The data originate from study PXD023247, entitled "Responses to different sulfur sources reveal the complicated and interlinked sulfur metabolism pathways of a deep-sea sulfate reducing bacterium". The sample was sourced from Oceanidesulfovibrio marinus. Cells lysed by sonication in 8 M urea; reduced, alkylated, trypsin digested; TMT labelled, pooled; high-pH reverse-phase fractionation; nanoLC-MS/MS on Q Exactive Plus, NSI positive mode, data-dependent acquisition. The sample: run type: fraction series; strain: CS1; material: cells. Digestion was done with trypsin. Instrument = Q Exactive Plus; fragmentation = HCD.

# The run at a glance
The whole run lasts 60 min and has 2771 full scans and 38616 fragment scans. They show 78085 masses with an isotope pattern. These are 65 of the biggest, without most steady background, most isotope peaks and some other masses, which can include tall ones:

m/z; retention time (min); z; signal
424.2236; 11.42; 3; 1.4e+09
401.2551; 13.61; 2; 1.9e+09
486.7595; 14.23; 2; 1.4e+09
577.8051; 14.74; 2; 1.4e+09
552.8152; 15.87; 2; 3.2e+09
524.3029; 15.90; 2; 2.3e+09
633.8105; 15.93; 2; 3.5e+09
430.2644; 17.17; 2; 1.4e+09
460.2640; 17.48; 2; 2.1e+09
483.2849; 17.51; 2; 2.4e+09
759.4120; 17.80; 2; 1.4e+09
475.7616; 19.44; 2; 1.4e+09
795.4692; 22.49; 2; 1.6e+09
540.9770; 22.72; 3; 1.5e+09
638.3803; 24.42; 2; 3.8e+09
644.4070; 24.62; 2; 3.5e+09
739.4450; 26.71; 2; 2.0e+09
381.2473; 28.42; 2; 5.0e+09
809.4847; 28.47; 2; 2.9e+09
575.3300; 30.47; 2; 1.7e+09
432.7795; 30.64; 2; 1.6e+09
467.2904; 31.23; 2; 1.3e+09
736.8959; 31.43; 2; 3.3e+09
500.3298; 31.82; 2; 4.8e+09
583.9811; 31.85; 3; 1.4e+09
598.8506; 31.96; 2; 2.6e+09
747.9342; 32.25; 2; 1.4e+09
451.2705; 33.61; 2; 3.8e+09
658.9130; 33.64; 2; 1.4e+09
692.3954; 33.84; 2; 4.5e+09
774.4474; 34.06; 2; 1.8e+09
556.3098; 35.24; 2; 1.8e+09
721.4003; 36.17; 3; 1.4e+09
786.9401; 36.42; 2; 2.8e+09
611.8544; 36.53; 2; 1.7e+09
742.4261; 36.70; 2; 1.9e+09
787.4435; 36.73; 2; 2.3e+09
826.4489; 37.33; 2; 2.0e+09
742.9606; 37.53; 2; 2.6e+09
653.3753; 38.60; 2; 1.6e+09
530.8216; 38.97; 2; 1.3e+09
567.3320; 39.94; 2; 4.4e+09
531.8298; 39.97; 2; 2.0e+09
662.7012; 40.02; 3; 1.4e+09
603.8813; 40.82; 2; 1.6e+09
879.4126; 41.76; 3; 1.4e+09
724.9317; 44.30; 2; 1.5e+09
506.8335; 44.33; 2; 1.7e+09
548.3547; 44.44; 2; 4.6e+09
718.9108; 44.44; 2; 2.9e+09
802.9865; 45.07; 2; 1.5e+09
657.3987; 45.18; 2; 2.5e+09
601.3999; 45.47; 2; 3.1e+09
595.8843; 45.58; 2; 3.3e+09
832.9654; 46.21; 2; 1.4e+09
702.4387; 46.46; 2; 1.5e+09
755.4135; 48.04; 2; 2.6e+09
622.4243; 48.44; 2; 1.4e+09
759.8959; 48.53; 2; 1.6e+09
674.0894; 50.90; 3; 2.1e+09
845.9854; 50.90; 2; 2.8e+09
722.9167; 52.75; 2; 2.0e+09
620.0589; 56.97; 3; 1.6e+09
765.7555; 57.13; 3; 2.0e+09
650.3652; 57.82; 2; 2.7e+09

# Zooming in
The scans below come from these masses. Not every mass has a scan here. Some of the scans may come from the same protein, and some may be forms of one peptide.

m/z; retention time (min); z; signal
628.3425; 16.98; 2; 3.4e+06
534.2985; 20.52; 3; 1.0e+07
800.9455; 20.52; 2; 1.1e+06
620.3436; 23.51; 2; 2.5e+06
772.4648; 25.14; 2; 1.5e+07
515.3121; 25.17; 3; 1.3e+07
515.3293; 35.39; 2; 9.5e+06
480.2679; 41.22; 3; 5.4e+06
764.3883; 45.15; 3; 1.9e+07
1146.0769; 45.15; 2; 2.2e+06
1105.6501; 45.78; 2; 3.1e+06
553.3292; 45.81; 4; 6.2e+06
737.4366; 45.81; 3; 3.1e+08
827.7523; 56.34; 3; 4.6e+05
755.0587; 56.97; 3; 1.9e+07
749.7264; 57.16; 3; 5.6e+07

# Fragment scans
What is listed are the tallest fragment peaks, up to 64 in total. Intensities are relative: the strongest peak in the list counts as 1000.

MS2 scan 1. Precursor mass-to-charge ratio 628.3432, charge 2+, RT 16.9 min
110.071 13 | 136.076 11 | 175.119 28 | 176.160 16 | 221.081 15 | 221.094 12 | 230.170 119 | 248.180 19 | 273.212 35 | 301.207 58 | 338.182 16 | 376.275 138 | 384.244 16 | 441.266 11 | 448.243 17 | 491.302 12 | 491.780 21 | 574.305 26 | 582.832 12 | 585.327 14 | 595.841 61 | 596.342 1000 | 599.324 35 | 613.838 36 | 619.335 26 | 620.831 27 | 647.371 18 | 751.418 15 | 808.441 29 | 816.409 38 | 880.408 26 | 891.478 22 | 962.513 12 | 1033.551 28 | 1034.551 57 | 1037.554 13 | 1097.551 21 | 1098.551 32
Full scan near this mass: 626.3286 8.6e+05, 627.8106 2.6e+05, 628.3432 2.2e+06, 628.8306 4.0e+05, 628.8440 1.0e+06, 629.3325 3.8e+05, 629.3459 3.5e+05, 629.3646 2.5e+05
Sequences that fit:
* (tmt)-AM(ox)GPYDK(tmt) (0.99)
Protein: OmpA-like domain-containing protein (DQK91_12675, A0A6P1ZG84)
Interpreted peaks:
* 136.076 = imm(Y)
* 230.170 = tag ion
* 273.212 = a1+
* 301.207 = b1+
* 376.275 = y1+
* 384.244 = b2-CH4SO+
* 441.266 = b3-CH4SO+
* 448.243 = b2+
* 491.302 = y2+
* 596.342 = p-CH4SO++
* 619.335 = p-H2O++
* 751.418 = y4+
* 808.441 = y5+
* 816.409 = b6-CH4SO+
* 880.408 = b6+
* 891.478 = y6-CH4SO+

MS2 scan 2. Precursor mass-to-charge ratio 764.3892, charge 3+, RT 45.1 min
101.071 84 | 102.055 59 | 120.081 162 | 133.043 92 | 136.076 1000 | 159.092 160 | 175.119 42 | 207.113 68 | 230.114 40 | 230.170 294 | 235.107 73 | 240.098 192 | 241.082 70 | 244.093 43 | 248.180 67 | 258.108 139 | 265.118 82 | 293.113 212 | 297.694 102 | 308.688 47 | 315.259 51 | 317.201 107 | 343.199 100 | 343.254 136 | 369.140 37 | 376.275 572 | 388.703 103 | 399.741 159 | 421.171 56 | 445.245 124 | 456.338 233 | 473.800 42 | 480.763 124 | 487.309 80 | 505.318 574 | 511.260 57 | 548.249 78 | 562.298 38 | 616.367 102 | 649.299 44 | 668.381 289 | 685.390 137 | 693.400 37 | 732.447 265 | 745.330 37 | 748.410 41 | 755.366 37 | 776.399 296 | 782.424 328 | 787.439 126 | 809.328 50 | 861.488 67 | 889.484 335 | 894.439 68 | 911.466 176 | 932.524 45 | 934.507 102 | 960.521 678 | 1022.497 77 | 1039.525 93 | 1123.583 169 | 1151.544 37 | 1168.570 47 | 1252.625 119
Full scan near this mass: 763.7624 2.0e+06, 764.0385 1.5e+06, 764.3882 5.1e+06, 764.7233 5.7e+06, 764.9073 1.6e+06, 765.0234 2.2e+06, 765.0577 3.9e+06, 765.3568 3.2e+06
Sequences that fit:
* (tmt)-LLC(cam)C(cam)LAYEQENYEK(tmt) (0.99)
Protein: PSP1 C-terminal domain-containing protein (DQK91_08150, A0A6P1ZKU7)
Interpreted peaks:
* 101.071 = imm(Q)
* 102.055 = imm(E)
* 133.043 = imm(C(cam))
* 136.076 = imm(Y)
* 207.113 = internal AY-CO
* 230.114 = internal EQ-CO
* 230.170 = tag ion
* 235.107 = internal AY
* 240.098 = internal EQ-H2O
* 244.093 = internal EN
* 258.108 = internal EQ
* 265.118 = internal YE-CO
* 293.113 = internal YE
* 315.259 = a1+
* 343.254 = b1+
* 376.275 = y1+
* 421.171 = internal YEQ
* 456.338 = b2+
* 487.309 = y2-H2O+
* 505.318 = y2+
* 511.260 = y6-H2O++
* 616.367 = b3+
* 668.381 = y3+
* 776.399 = b4+
* 782.424 = y4+
* 861.488 = a5+
* 889.484 = b5+
* 894.439 = y5-NH3+
* 911.466 = y5+
* 932.524 = a6+
* 960.521 = b6+
* 1022.497 = y6-NH3+
* 1039.525 = y6+
* 1123.583 = b7+
* 1151.544 = y7-NH3+
* 1168.570 = y7+
* 1252.625 = b8+

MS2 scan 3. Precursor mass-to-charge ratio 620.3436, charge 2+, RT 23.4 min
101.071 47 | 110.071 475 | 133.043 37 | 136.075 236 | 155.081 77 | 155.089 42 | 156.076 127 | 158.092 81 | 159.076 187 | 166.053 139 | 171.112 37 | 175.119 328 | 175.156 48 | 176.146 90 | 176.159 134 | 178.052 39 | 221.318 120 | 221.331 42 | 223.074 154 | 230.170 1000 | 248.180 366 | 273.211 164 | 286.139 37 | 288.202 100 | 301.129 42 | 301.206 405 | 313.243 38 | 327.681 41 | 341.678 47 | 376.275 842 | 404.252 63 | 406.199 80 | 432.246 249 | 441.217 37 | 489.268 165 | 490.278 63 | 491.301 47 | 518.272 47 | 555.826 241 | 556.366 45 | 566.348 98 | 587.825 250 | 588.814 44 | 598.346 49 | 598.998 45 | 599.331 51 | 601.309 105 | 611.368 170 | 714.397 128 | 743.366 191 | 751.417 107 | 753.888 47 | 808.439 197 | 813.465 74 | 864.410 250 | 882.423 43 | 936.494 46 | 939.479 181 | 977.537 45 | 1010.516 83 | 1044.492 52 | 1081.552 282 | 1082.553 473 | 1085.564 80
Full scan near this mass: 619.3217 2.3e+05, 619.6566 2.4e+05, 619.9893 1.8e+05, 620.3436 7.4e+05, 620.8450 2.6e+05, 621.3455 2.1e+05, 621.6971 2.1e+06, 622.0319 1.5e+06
Relative to scan 1, the neutral mass is about 16.00 Da lighter. Shared peaks include that scan's b1+, y1+, y2+, y4+ and y5+. Moved by the same mass: scan 1's b2+ to 432.246, b6+ to 864.410.
Sequences that fit:
* (tmt)-AMGPYDK(tmt) (0.95)
Protein: OmpA-like domain-containing protein (DQK91_12675, A0A6P1ZG84)
Interpreted peaks:
* 136.075 = imm(Y)
* 230.170 = tag ion
* 273.211 = a1+
* 301.206 = b1+
* 376.275 = y1+
* 404.252 = a2+
* 432.246 = b2+
* 489.268 = b3+
* 491.301 = y2+
* 751.417 = y4+
* 808.439 = y5+
* 864.410 = b6+
* 939.479 = y6+

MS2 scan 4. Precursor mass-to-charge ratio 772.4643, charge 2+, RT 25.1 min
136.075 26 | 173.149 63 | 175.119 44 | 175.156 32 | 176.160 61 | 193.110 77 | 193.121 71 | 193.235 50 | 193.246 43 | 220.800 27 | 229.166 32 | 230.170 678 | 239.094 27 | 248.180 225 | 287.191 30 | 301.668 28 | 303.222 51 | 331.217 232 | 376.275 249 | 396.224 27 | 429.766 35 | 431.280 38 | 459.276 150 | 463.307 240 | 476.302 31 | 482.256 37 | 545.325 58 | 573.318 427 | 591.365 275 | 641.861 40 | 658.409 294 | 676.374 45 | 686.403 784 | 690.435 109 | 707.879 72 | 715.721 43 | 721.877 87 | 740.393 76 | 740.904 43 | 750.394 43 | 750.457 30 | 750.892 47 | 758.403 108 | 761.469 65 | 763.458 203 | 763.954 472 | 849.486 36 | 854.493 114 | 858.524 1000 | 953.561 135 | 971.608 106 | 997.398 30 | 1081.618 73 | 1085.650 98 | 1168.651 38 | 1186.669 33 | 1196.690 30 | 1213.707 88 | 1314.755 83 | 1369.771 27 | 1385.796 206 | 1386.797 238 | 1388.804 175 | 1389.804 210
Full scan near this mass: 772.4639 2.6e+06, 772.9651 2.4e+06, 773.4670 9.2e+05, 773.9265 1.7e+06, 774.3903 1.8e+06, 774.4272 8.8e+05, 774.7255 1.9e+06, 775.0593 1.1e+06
Sequences that fit:
* (tmt)-TQNLPAVQSK(tmt) (0.99)
Protein: PSP1 C-terminal domain-containing protein (DQK91_08150, A0A6P1ZKU7)
Interpreted peaks:
* 230.170 = tag ion
* 303.222 = a1+
* 331.217 = b1+
* 376.275 = y1+
* 396.224 = internal NLPA
* 429.766 = y6++
* 431.280 = a2+
* 459.276 = b2+
* 463.307 = y2+
* 545.325 = a3+
* 573.318 = b3+
* 591.365 = y3+
* 658.409 = a4+
* 686.403 = b4+
* 690.435 = y4+
* 761.469 = y5+
* 763.458 = p-H2O++
* 763.954 = p-NH3++
* 854.493 = b6+
* 858.524 = y6+
* 953.561 = b7+
* 971.608 = y7+
* 1081.618 = b8+
* 1085.650 = y8+
* 1168.651 = b9+
* 1196.690 = y9-NH3+
* 1213.707 = y9+

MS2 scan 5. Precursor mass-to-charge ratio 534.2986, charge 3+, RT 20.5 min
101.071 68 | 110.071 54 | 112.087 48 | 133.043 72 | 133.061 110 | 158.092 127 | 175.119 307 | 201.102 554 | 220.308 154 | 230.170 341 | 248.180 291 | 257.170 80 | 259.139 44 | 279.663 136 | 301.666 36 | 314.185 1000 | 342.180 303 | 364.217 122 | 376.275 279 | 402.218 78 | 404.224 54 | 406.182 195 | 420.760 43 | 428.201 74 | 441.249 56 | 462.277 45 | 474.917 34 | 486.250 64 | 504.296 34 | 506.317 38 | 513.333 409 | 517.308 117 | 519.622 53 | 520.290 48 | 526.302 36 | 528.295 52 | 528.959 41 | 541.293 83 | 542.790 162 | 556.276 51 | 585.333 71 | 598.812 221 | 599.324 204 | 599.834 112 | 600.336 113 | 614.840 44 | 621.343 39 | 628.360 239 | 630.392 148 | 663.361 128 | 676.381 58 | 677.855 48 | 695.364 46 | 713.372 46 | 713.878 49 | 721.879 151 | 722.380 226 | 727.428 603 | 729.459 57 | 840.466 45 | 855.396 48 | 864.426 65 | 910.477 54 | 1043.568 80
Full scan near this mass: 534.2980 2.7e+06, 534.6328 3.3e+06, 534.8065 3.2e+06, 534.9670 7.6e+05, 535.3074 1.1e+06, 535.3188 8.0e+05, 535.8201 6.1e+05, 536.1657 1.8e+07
Sequences that fit:
* (tmt)-GDRPGC(cam)VLIQTR (0.99)
Protein: Replication restart protein PriA (priA, A0ABX6ND78)
Interpreted peaks:
* 101.071 = imm(Q)
* 112.087 = imm(R-NH3)
* 133.043 = imm(C(cam))
* 158.092 = y1-NH3+
* 175.119 = y1+
* 230.170 = tag ion
* 259.139 = y2-NH3+
* 279.663 = b3++
* 402.218 = b2+
* 404.224 = y3+
* 428.201 = b6-NH3++
* 486.250 = b7++
* 517.308 = y4+
* 528.295 = p-H2O+++
* 541.293 = b3-NH3+
* 542.790 = b8++
* 600.336 = y10++
* 630.392 = y5+
* 663.361 = b10++
* 695.364 = b5-NH3+
* 729.459 = y6+
* 855.396 = b6-NH3+
* 1043.568 = y9+

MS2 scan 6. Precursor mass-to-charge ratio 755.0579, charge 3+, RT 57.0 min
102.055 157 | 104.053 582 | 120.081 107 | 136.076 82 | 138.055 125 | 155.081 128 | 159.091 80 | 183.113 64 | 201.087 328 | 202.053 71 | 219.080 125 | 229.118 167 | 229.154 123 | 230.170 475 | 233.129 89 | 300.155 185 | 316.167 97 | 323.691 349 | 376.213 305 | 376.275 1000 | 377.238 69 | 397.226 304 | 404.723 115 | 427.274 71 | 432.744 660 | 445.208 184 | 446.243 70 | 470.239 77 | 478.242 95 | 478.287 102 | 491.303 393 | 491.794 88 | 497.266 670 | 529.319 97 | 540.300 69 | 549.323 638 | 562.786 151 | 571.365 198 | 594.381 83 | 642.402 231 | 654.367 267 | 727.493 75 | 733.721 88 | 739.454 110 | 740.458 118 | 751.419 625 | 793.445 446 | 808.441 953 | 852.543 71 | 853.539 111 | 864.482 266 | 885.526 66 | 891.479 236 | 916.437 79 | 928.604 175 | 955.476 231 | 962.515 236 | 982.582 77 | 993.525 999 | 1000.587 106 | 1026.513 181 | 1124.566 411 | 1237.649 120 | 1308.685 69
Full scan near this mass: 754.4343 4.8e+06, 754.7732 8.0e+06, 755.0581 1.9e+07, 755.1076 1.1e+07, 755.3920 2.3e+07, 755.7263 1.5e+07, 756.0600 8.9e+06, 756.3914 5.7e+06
Compared with scan 1, the neutral mass is about 1007.48 Da heavier. Recurring here: that scan's y1+, y2+, y4+ and y5+. Moved by the same mass: that scan's b1+ to 1308.685 (b10+ here).
Sequences that fit:
* (tmt)-TFAPFAEMLAM(ox)GPYDK(tmt) (0.99)
Protein: OmpA-like domain-containing protein (DQK91_12675, A0A6P1ZG84)
Interpreted peaks:
* 102.055 = imm(E)
* 104.053 = imm(M)
* 120.081 = imm(F)
* 136.076 = imm(Y)
* 155.081 = internal GP
* 201.087 = internal AE
* 219.080 = internal AM(ox)
* 230.170 = tag ion
* 316.167 = internal FAP
* 376.213 = y4++
* 376.275 = y1+
* 404.723 = y5++
* 445.208 = internal PFAE
* 446.243 = y6-CH4SO++
* 478.242 = y6++
* 478.287 = b2+
* 491.303 = y2+
* 549.323 = b3+
* 654.367 = y3+
* 733.721 = p-CH4SO+++
* 751.419 = y4+
* 793.445 = b5+
* 808.441 = y5+
* 864.482 = b6+
* 891.479 = y6-CH4SO+
* 955.476 = y6+
* 962.515 = y7-CH4SO+
* 993.525 = b7+
* 1026.513 = y7+
* 1124.566 = b8+
* 1237.649 = b9+
* 1308.685 = b10+

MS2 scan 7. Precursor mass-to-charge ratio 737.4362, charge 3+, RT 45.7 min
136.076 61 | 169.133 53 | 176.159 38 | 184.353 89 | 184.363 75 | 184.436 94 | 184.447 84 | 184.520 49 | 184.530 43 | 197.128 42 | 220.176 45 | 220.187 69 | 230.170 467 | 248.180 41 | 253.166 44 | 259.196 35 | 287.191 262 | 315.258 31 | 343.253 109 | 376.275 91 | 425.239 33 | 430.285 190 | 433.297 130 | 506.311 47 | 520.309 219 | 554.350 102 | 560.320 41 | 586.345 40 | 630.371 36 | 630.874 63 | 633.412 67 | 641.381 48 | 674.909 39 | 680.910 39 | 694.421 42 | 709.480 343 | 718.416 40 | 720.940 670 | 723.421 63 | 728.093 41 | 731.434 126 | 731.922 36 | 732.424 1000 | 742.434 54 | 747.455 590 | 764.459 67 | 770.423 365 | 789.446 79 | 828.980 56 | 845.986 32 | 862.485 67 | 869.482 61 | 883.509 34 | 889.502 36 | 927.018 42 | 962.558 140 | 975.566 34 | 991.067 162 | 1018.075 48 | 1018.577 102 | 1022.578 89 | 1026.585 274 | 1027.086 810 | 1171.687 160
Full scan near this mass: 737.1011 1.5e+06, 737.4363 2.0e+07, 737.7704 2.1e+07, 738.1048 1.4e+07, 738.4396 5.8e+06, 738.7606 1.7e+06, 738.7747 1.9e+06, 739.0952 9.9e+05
Sequences that fit:
* (tmt)-GPGISELRPVLDNLSGK(tmt) (0.99)
Protein: OmpA-like domain-containing protein (DQK91_12675, A0A6P1ZG84)
Interpreted peaks:
* 169.133 = internal PV-CO
* 197.128 = internal PV
* 230.170 = tag ion
* 259.196 = a1+
* 287.191 = b1+
* 376.275 = y1+
* 425.239 = internal PVLD
* 433.297 = y2+
* 520.309 = b8++
* 554.350 = b4+
* 560.320 = b9-NH3++
* 586.345 = y9++
* 633.412 = y4+
* 641.381 = b5+
* 674.909 = b11++
* 720.940 = y11++
* 723.421 = b12-H2O++
* 731.434 = p-H2O+++
* 732.424 = b12++
* 742.434 = a6+
* 747.455 = y5+
* 770.423 = b6+
* 789.446 = b13++
* 828.980 = y13++
* 845.986 = b14++
* 862.485 = y6+
* 883.509 = b7+
* 889.502 = b15++
* 962.558 = y16++
* 975.566 = y7+
* 1022.578 = b8-NH3+
* 1171.687 = y9+

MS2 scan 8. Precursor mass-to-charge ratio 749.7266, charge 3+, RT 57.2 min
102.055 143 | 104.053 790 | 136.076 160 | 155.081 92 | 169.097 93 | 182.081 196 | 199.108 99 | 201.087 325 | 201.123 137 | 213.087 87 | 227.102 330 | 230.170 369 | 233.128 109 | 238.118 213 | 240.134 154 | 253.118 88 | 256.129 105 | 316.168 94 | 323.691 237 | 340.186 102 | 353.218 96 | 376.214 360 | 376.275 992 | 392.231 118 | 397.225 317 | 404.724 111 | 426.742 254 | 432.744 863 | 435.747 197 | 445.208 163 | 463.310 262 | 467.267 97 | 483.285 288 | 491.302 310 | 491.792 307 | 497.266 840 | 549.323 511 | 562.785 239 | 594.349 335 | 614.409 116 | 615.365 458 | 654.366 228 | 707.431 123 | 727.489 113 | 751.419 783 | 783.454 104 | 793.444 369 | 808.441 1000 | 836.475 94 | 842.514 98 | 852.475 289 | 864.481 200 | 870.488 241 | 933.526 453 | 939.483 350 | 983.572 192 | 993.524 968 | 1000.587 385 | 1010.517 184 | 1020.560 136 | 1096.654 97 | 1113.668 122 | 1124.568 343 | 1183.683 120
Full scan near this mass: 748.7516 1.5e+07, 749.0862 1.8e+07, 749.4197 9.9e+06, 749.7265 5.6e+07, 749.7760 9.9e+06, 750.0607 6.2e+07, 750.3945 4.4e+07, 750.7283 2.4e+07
Relative to scan 6, this peptide measures about 15.99 Da lighter. The peaks in common include that scan's b8+, y1+, y2+, y3+, y4+, y4++, y5+ and y5++. Moved by the same mass: that scan's y6+ to 939.483, y7+ to 1010.517.
Sequences that fit:
* (tmt)-TFAPFAEMLAMGPYDK(tmt) (0.99)
Protein: OmpA-like domain-containing protein (DQK91_12675, A0A6P1ZG84)
Interpreted peaks:
* 102.055 = imm(E)
* 104.053 = imm(M)
* 136.076 = imm(Y)
* 155.081 = internal GP
* 169.097 = internal AP
* 201.087 = internal AE
* 230.170 = tag ion
* 316.168 = internal FAP
* 376.214 = y4++
* 376.275 = y1+
* 404.724 = y5++
* 445.208 = internal PFAE
* 491.302 = y2+
* 549.323 = b3+
* 654.366 = y3+
* 751.419 = y4+
* 793.444 = b5+
* 808.441 = y5+
* 864.481 = b6+
* 939.483 = y6+
* 993.524 = b7+
* 1010.517 = y7+
* 1124.568 = b8+

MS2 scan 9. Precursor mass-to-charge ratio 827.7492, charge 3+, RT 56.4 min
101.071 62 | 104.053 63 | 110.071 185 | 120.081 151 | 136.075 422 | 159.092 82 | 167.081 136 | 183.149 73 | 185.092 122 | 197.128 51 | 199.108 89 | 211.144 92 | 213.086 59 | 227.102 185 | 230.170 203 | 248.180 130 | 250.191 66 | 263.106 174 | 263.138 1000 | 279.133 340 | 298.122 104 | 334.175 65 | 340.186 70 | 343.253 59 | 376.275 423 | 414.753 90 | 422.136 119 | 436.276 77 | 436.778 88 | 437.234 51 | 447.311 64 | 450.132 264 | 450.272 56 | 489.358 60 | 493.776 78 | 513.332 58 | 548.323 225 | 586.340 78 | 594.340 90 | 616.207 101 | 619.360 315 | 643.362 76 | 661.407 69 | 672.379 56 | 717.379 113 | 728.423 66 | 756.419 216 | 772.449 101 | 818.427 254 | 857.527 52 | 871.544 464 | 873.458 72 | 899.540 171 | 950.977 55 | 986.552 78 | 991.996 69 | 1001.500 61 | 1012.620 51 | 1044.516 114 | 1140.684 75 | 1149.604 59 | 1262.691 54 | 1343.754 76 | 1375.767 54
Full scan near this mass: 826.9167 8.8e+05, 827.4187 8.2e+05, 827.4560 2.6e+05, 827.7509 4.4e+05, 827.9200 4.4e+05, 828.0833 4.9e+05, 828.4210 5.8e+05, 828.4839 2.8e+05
Sequences that fit:
* (tmt)-INEMTPELGYNASLHTFAPF (0.75)
Protein: OmpA-like domain-containing protein (DQK91_12675, A0A6P1ZG84), if the peptide is right
Interpreted peaks:
* 104.053 = imm(M)
* 110.071 = imm(H)
* 120.081 = imm(F)
* 136.075 = imm(Y)
* 230.170 = tag ion
* 263.138 = y2+
* 334.175 = y3+
* 340.186 = internal PEL
* 343.253 = b1+
* 586.340 = b3+
* 717.379 = b4+
* 818.427 = b5+
* 991.996 = b16-H2O++
* 1044.516 = b7+

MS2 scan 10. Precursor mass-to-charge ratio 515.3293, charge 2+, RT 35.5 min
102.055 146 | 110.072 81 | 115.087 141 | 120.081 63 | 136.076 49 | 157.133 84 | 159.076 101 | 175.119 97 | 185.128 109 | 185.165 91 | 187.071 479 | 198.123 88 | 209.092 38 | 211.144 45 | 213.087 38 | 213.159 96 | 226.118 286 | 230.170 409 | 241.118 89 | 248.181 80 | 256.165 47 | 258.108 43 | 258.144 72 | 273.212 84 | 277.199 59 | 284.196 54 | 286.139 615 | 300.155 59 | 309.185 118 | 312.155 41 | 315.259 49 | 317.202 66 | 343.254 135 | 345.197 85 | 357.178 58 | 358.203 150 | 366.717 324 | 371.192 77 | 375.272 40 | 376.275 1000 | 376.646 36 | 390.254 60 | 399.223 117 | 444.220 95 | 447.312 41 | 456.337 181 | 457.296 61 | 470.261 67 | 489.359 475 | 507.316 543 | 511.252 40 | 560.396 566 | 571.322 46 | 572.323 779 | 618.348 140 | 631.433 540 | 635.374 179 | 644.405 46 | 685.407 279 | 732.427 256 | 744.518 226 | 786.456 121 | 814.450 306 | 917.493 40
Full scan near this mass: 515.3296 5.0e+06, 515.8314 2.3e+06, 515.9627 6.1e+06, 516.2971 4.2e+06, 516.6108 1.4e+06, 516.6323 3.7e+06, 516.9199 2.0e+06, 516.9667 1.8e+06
Sequences that fit:
* (ac)-SQILGLK(tmt) (0.90)
Protein: PSP1 C-terminal domain-containing protein (DQK91_08150, A0A6P1ZKU7)
Interpreted peaks:
* 102.055 = a1+
* 230.170 = tag ion
* 258.108 = b2+
* 371.192 = b3+
* 376.275 = y1+
* 489.359 = y2+

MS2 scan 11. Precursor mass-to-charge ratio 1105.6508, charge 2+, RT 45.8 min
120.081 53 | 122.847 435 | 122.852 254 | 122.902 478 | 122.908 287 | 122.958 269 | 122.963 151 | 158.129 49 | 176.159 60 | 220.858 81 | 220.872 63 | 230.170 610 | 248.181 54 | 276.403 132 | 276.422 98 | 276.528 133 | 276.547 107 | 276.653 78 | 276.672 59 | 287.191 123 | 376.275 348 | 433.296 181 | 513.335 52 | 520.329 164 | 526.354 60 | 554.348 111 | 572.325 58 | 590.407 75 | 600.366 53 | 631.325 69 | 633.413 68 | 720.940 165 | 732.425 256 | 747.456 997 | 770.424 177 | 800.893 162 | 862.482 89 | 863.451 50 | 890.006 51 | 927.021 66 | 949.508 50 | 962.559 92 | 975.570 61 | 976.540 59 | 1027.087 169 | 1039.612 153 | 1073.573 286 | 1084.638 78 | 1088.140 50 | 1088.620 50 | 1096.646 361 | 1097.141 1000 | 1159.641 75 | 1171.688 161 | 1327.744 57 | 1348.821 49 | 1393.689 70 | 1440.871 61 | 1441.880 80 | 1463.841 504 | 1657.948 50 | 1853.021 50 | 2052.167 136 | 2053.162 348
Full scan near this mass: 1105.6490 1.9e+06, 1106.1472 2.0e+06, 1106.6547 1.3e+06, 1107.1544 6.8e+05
The same neutral mass as scan 7, in a different charge state and at about the same time. Recurring here: that scan's y2+, y4+, y5+, y6+, y7+, y9+, y11++ and y16++.
Sequences that fit:
* (tmt)-GPGISELRPVLDNLSGK(tmt) (0.99)
Protein: OmpA-like domain-containing protein (DQK91_12675, A0A6P1ZG84)
Interpreted peaks:
* 230.170 = tag ion
* 287.191 = b1+
* 376.275 = y1+
* 433.296 = y2+
* 520.329 = y3+
* 526.354 = a4+
* 554.348 = b4+
* 633.413 = y4+
* 720.940 = y11++
* 732.425 = b12++
* 747.456 = y5+
* 770.424 = b6+
* 862.482 = y6+
* 962.559 = y16++
* 975.570 = y7+
* 1039.612 = b8+
* 1096.646 = p-H2O++
* 1097.141 = p-NH3++
* 1171.688 = y9+
* 1348.821 = b11+
* 1440.871 = y11+
* 1441.880 = y11+ iso1
* 1463.841 = b12+

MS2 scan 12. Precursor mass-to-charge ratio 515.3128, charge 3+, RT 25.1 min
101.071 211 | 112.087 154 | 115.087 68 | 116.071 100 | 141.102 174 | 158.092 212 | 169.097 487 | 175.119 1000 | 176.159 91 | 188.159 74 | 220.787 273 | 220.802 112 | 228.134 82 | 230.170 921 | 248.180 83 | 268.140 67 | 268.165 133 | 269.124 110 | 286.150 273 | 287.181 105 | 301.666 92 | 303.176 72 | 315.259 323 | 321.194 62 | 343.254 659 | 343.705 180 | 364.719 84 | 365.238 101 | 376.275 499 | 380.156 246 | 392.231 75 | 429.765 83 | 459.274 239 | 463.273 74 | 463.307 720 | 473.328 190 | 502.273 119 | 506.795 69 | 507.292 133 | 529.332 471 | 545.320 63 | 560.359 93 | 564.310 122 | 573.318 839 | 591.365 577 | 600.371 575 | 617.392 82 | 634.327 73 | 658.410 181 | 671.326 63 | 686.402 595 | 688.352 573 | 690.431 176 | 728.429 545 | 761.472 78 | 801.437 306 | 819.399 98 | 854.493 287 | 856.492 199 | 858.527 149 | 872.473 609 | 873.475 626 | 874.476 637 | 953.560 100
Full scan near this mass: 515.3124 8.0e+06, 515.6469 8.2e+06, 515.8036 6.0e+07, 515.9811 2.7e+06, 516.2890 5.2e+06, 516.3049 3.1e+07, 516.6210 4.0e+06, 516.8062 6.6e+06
The same neutral mass as scan 4, at another charge and at about the same time. Shared peaks include that scan's b7+, y1+, y2+, y3+, y4+, y5+, y6+ and y6++.
Sequences that fit:
* (tmt)-TQNLPAVQSK(tmt) (0.99)
Protein: PSP1 C-terminal domain-containing protein (DQK91_08150, A0A6P1ZKU7)
Interpreted peaks:
* 101.071 = imm(Q)
* 230.170 = tag ion
* 268.165 = internal PAV
* 287.181 = y3-H2O++
* 376.275 = y1+
* 429.765 = y6++
* 459.274 = b2+
* 463.307 = y2+
* 545.320 = a3+
* 573.318 = b3+
* 591.365 = y3+
* 658.410 = a4+
* 686.402 = b4+
* 690.431 = y4+
* 761.472 = y5+
* 854.493 = b6+
* 858.527 = y6+
* 953.560 = b7+

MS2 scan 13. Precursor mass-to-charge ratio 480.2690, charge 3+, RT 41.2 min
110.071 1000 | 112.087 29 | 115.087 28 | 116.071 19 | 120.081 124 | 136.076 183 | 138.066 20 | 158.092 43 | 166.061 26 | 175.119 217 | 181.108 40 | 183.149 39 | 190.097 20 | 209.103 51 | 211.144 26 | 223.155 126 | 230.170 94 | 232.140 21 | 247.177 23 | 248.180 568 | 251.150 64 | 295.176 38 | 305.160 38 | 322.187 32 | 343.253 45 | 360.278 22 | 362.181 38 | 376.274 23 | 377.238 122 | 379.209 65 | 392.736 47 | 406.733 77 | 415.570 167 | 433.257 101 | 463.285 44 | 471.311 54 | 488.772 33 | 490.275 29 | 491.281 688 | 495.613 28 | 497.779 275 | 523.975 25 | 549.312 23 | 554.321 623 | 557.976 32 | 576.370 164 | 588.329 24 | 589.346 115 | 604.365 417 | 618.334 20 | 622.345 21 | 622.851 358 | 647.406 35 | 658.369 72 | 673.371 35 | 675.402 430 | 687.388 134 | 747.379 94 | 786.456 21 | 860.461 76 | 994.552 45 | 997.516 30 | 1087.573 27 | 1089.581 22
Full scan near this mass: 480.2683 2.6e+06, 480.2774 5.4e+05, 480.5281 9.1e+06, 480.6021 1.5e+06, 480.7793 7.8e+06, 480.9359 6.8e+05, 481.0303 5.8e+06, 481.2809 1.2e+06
Sequences that fit:
* (tmt)-IQTDYPIFGR (0.90)
Protein: OmpA-like domain-containing protein (DQK91_12675, A0A6P1ZG84)
Interpreted peaks:
* 112.087 = imm(R-NH3)
* 120.081 = imm(F)
* 136.076 = imm(Y)
* 158.092 = y1-NH3+
* 175.119 = y1+
* 230.170 = tag ion
* 232.140 = y2+
* 295.176 = y5++
* 343.253 = b1+
* 362.181 = y3-NH3+
* 379.209 = y3+
* 471.311 = b2+
* 589.346 = y5+
* 687.388 = b4+

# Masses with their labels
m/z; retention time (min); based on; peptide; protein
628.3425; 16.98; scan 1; (tmt)-AM(ox)GPYDK(tmt); OmpA-like domain-containing protein (A0A6P1ZG84)
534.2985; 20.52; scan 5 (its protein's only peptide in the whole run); (tmt)-GDRPGC(cam)VLIQTR; priA (rests on one peptide)
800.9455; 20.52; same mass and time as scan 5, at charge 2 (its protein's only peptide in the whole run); (tmt)-GDRPGC(cam)VLIQTR; priA (rests on one peptide)
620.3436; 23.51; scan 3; (tmt)-AMGPYDK(tmt); OmpA-like domain-containing protein (A0A6P1ZG84)
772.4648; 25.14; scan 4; (tmt)-TQNLPAVQSK(tmt); PSP1 C-terminal domain-containing protein (A0A6P1ZKU7)
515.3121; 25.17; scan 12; (tmt)-TQNLPAVQSK(tmt); PSP1 C-terminal domain-containing protein (A0A6P1ZKU7)
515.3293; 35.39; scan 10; (ac)-SQILGLK(tmt); PSP1 C-terminal domain-containing protein (A0A6P1ZKU7)
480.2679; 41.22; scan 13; (tmt)-IQTDYPIFGR; OmpA-like domain-containing protein (A0A6P1ZG84)
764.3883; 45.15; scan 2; (tmt)-LLC(cam)C(cam)LAYEQENYEK(tmt); PSP1 C-terminal domain-containing protein (A0A6P1ZKU7)
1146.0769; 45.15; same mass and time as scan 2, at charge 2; (tmt)-LLC(cam)C(cam)LAYEQENYEK(tmt); PSP1 C-terminal domain-containing protein (A0A6P1ZKU7)
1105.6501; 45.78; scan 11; (tmt)-GPGISELRPVLDNLSGK(tmt); OmpA-like domain-containing protein (A0A6P1ZG84)
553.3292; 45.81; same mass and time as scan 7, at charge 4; (tmt)-GPGISELRPVLDNLSGK(tmt); OmpA-like domain-containing protein (A0A6P1ZG84)
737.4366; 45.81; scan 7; (tmt)-GPGISELRPVLDNLSGK(tmt); OmpA-like domain-containing protein (A0A6P1ZG84)
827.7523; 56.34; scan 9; (tmt)-INEMTPELGYNASLHTFAPF (uncertain); OmpA-like domain-containing protein (A0A6P1ZG84), if the peptide is right
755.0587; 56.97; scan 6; (tmt)-TFAPFAEMLAM(ox)GPYDK(tmt); OmpA-like domain-containing protein (A0A6P1ZG84)
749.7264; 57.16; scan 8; (tmt)-TFAPFAEMLAMGPYDK(tmt); OmpA-like domain-containing protein (A0A6P1ZG84)

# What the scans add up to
- Scans 1, 3, 6, 7, 8, 11 and 13: 4 peptides of OmpA-like domain-containing protein (DQK91_12675, A0A6P1ZG84). These scans cover residues 83-98, 108-117 and 122-138 of its 340 residues. Scan 9 may belong here too.
- Scans 2, 4, 10 and 12: 3 peptides of PSP1 C-terminal domain-containing protein (DQK91_08150, A0A6P1ZKU7). These scans cover residues 2-8, 201-214 and 417-426 of its 548 residues.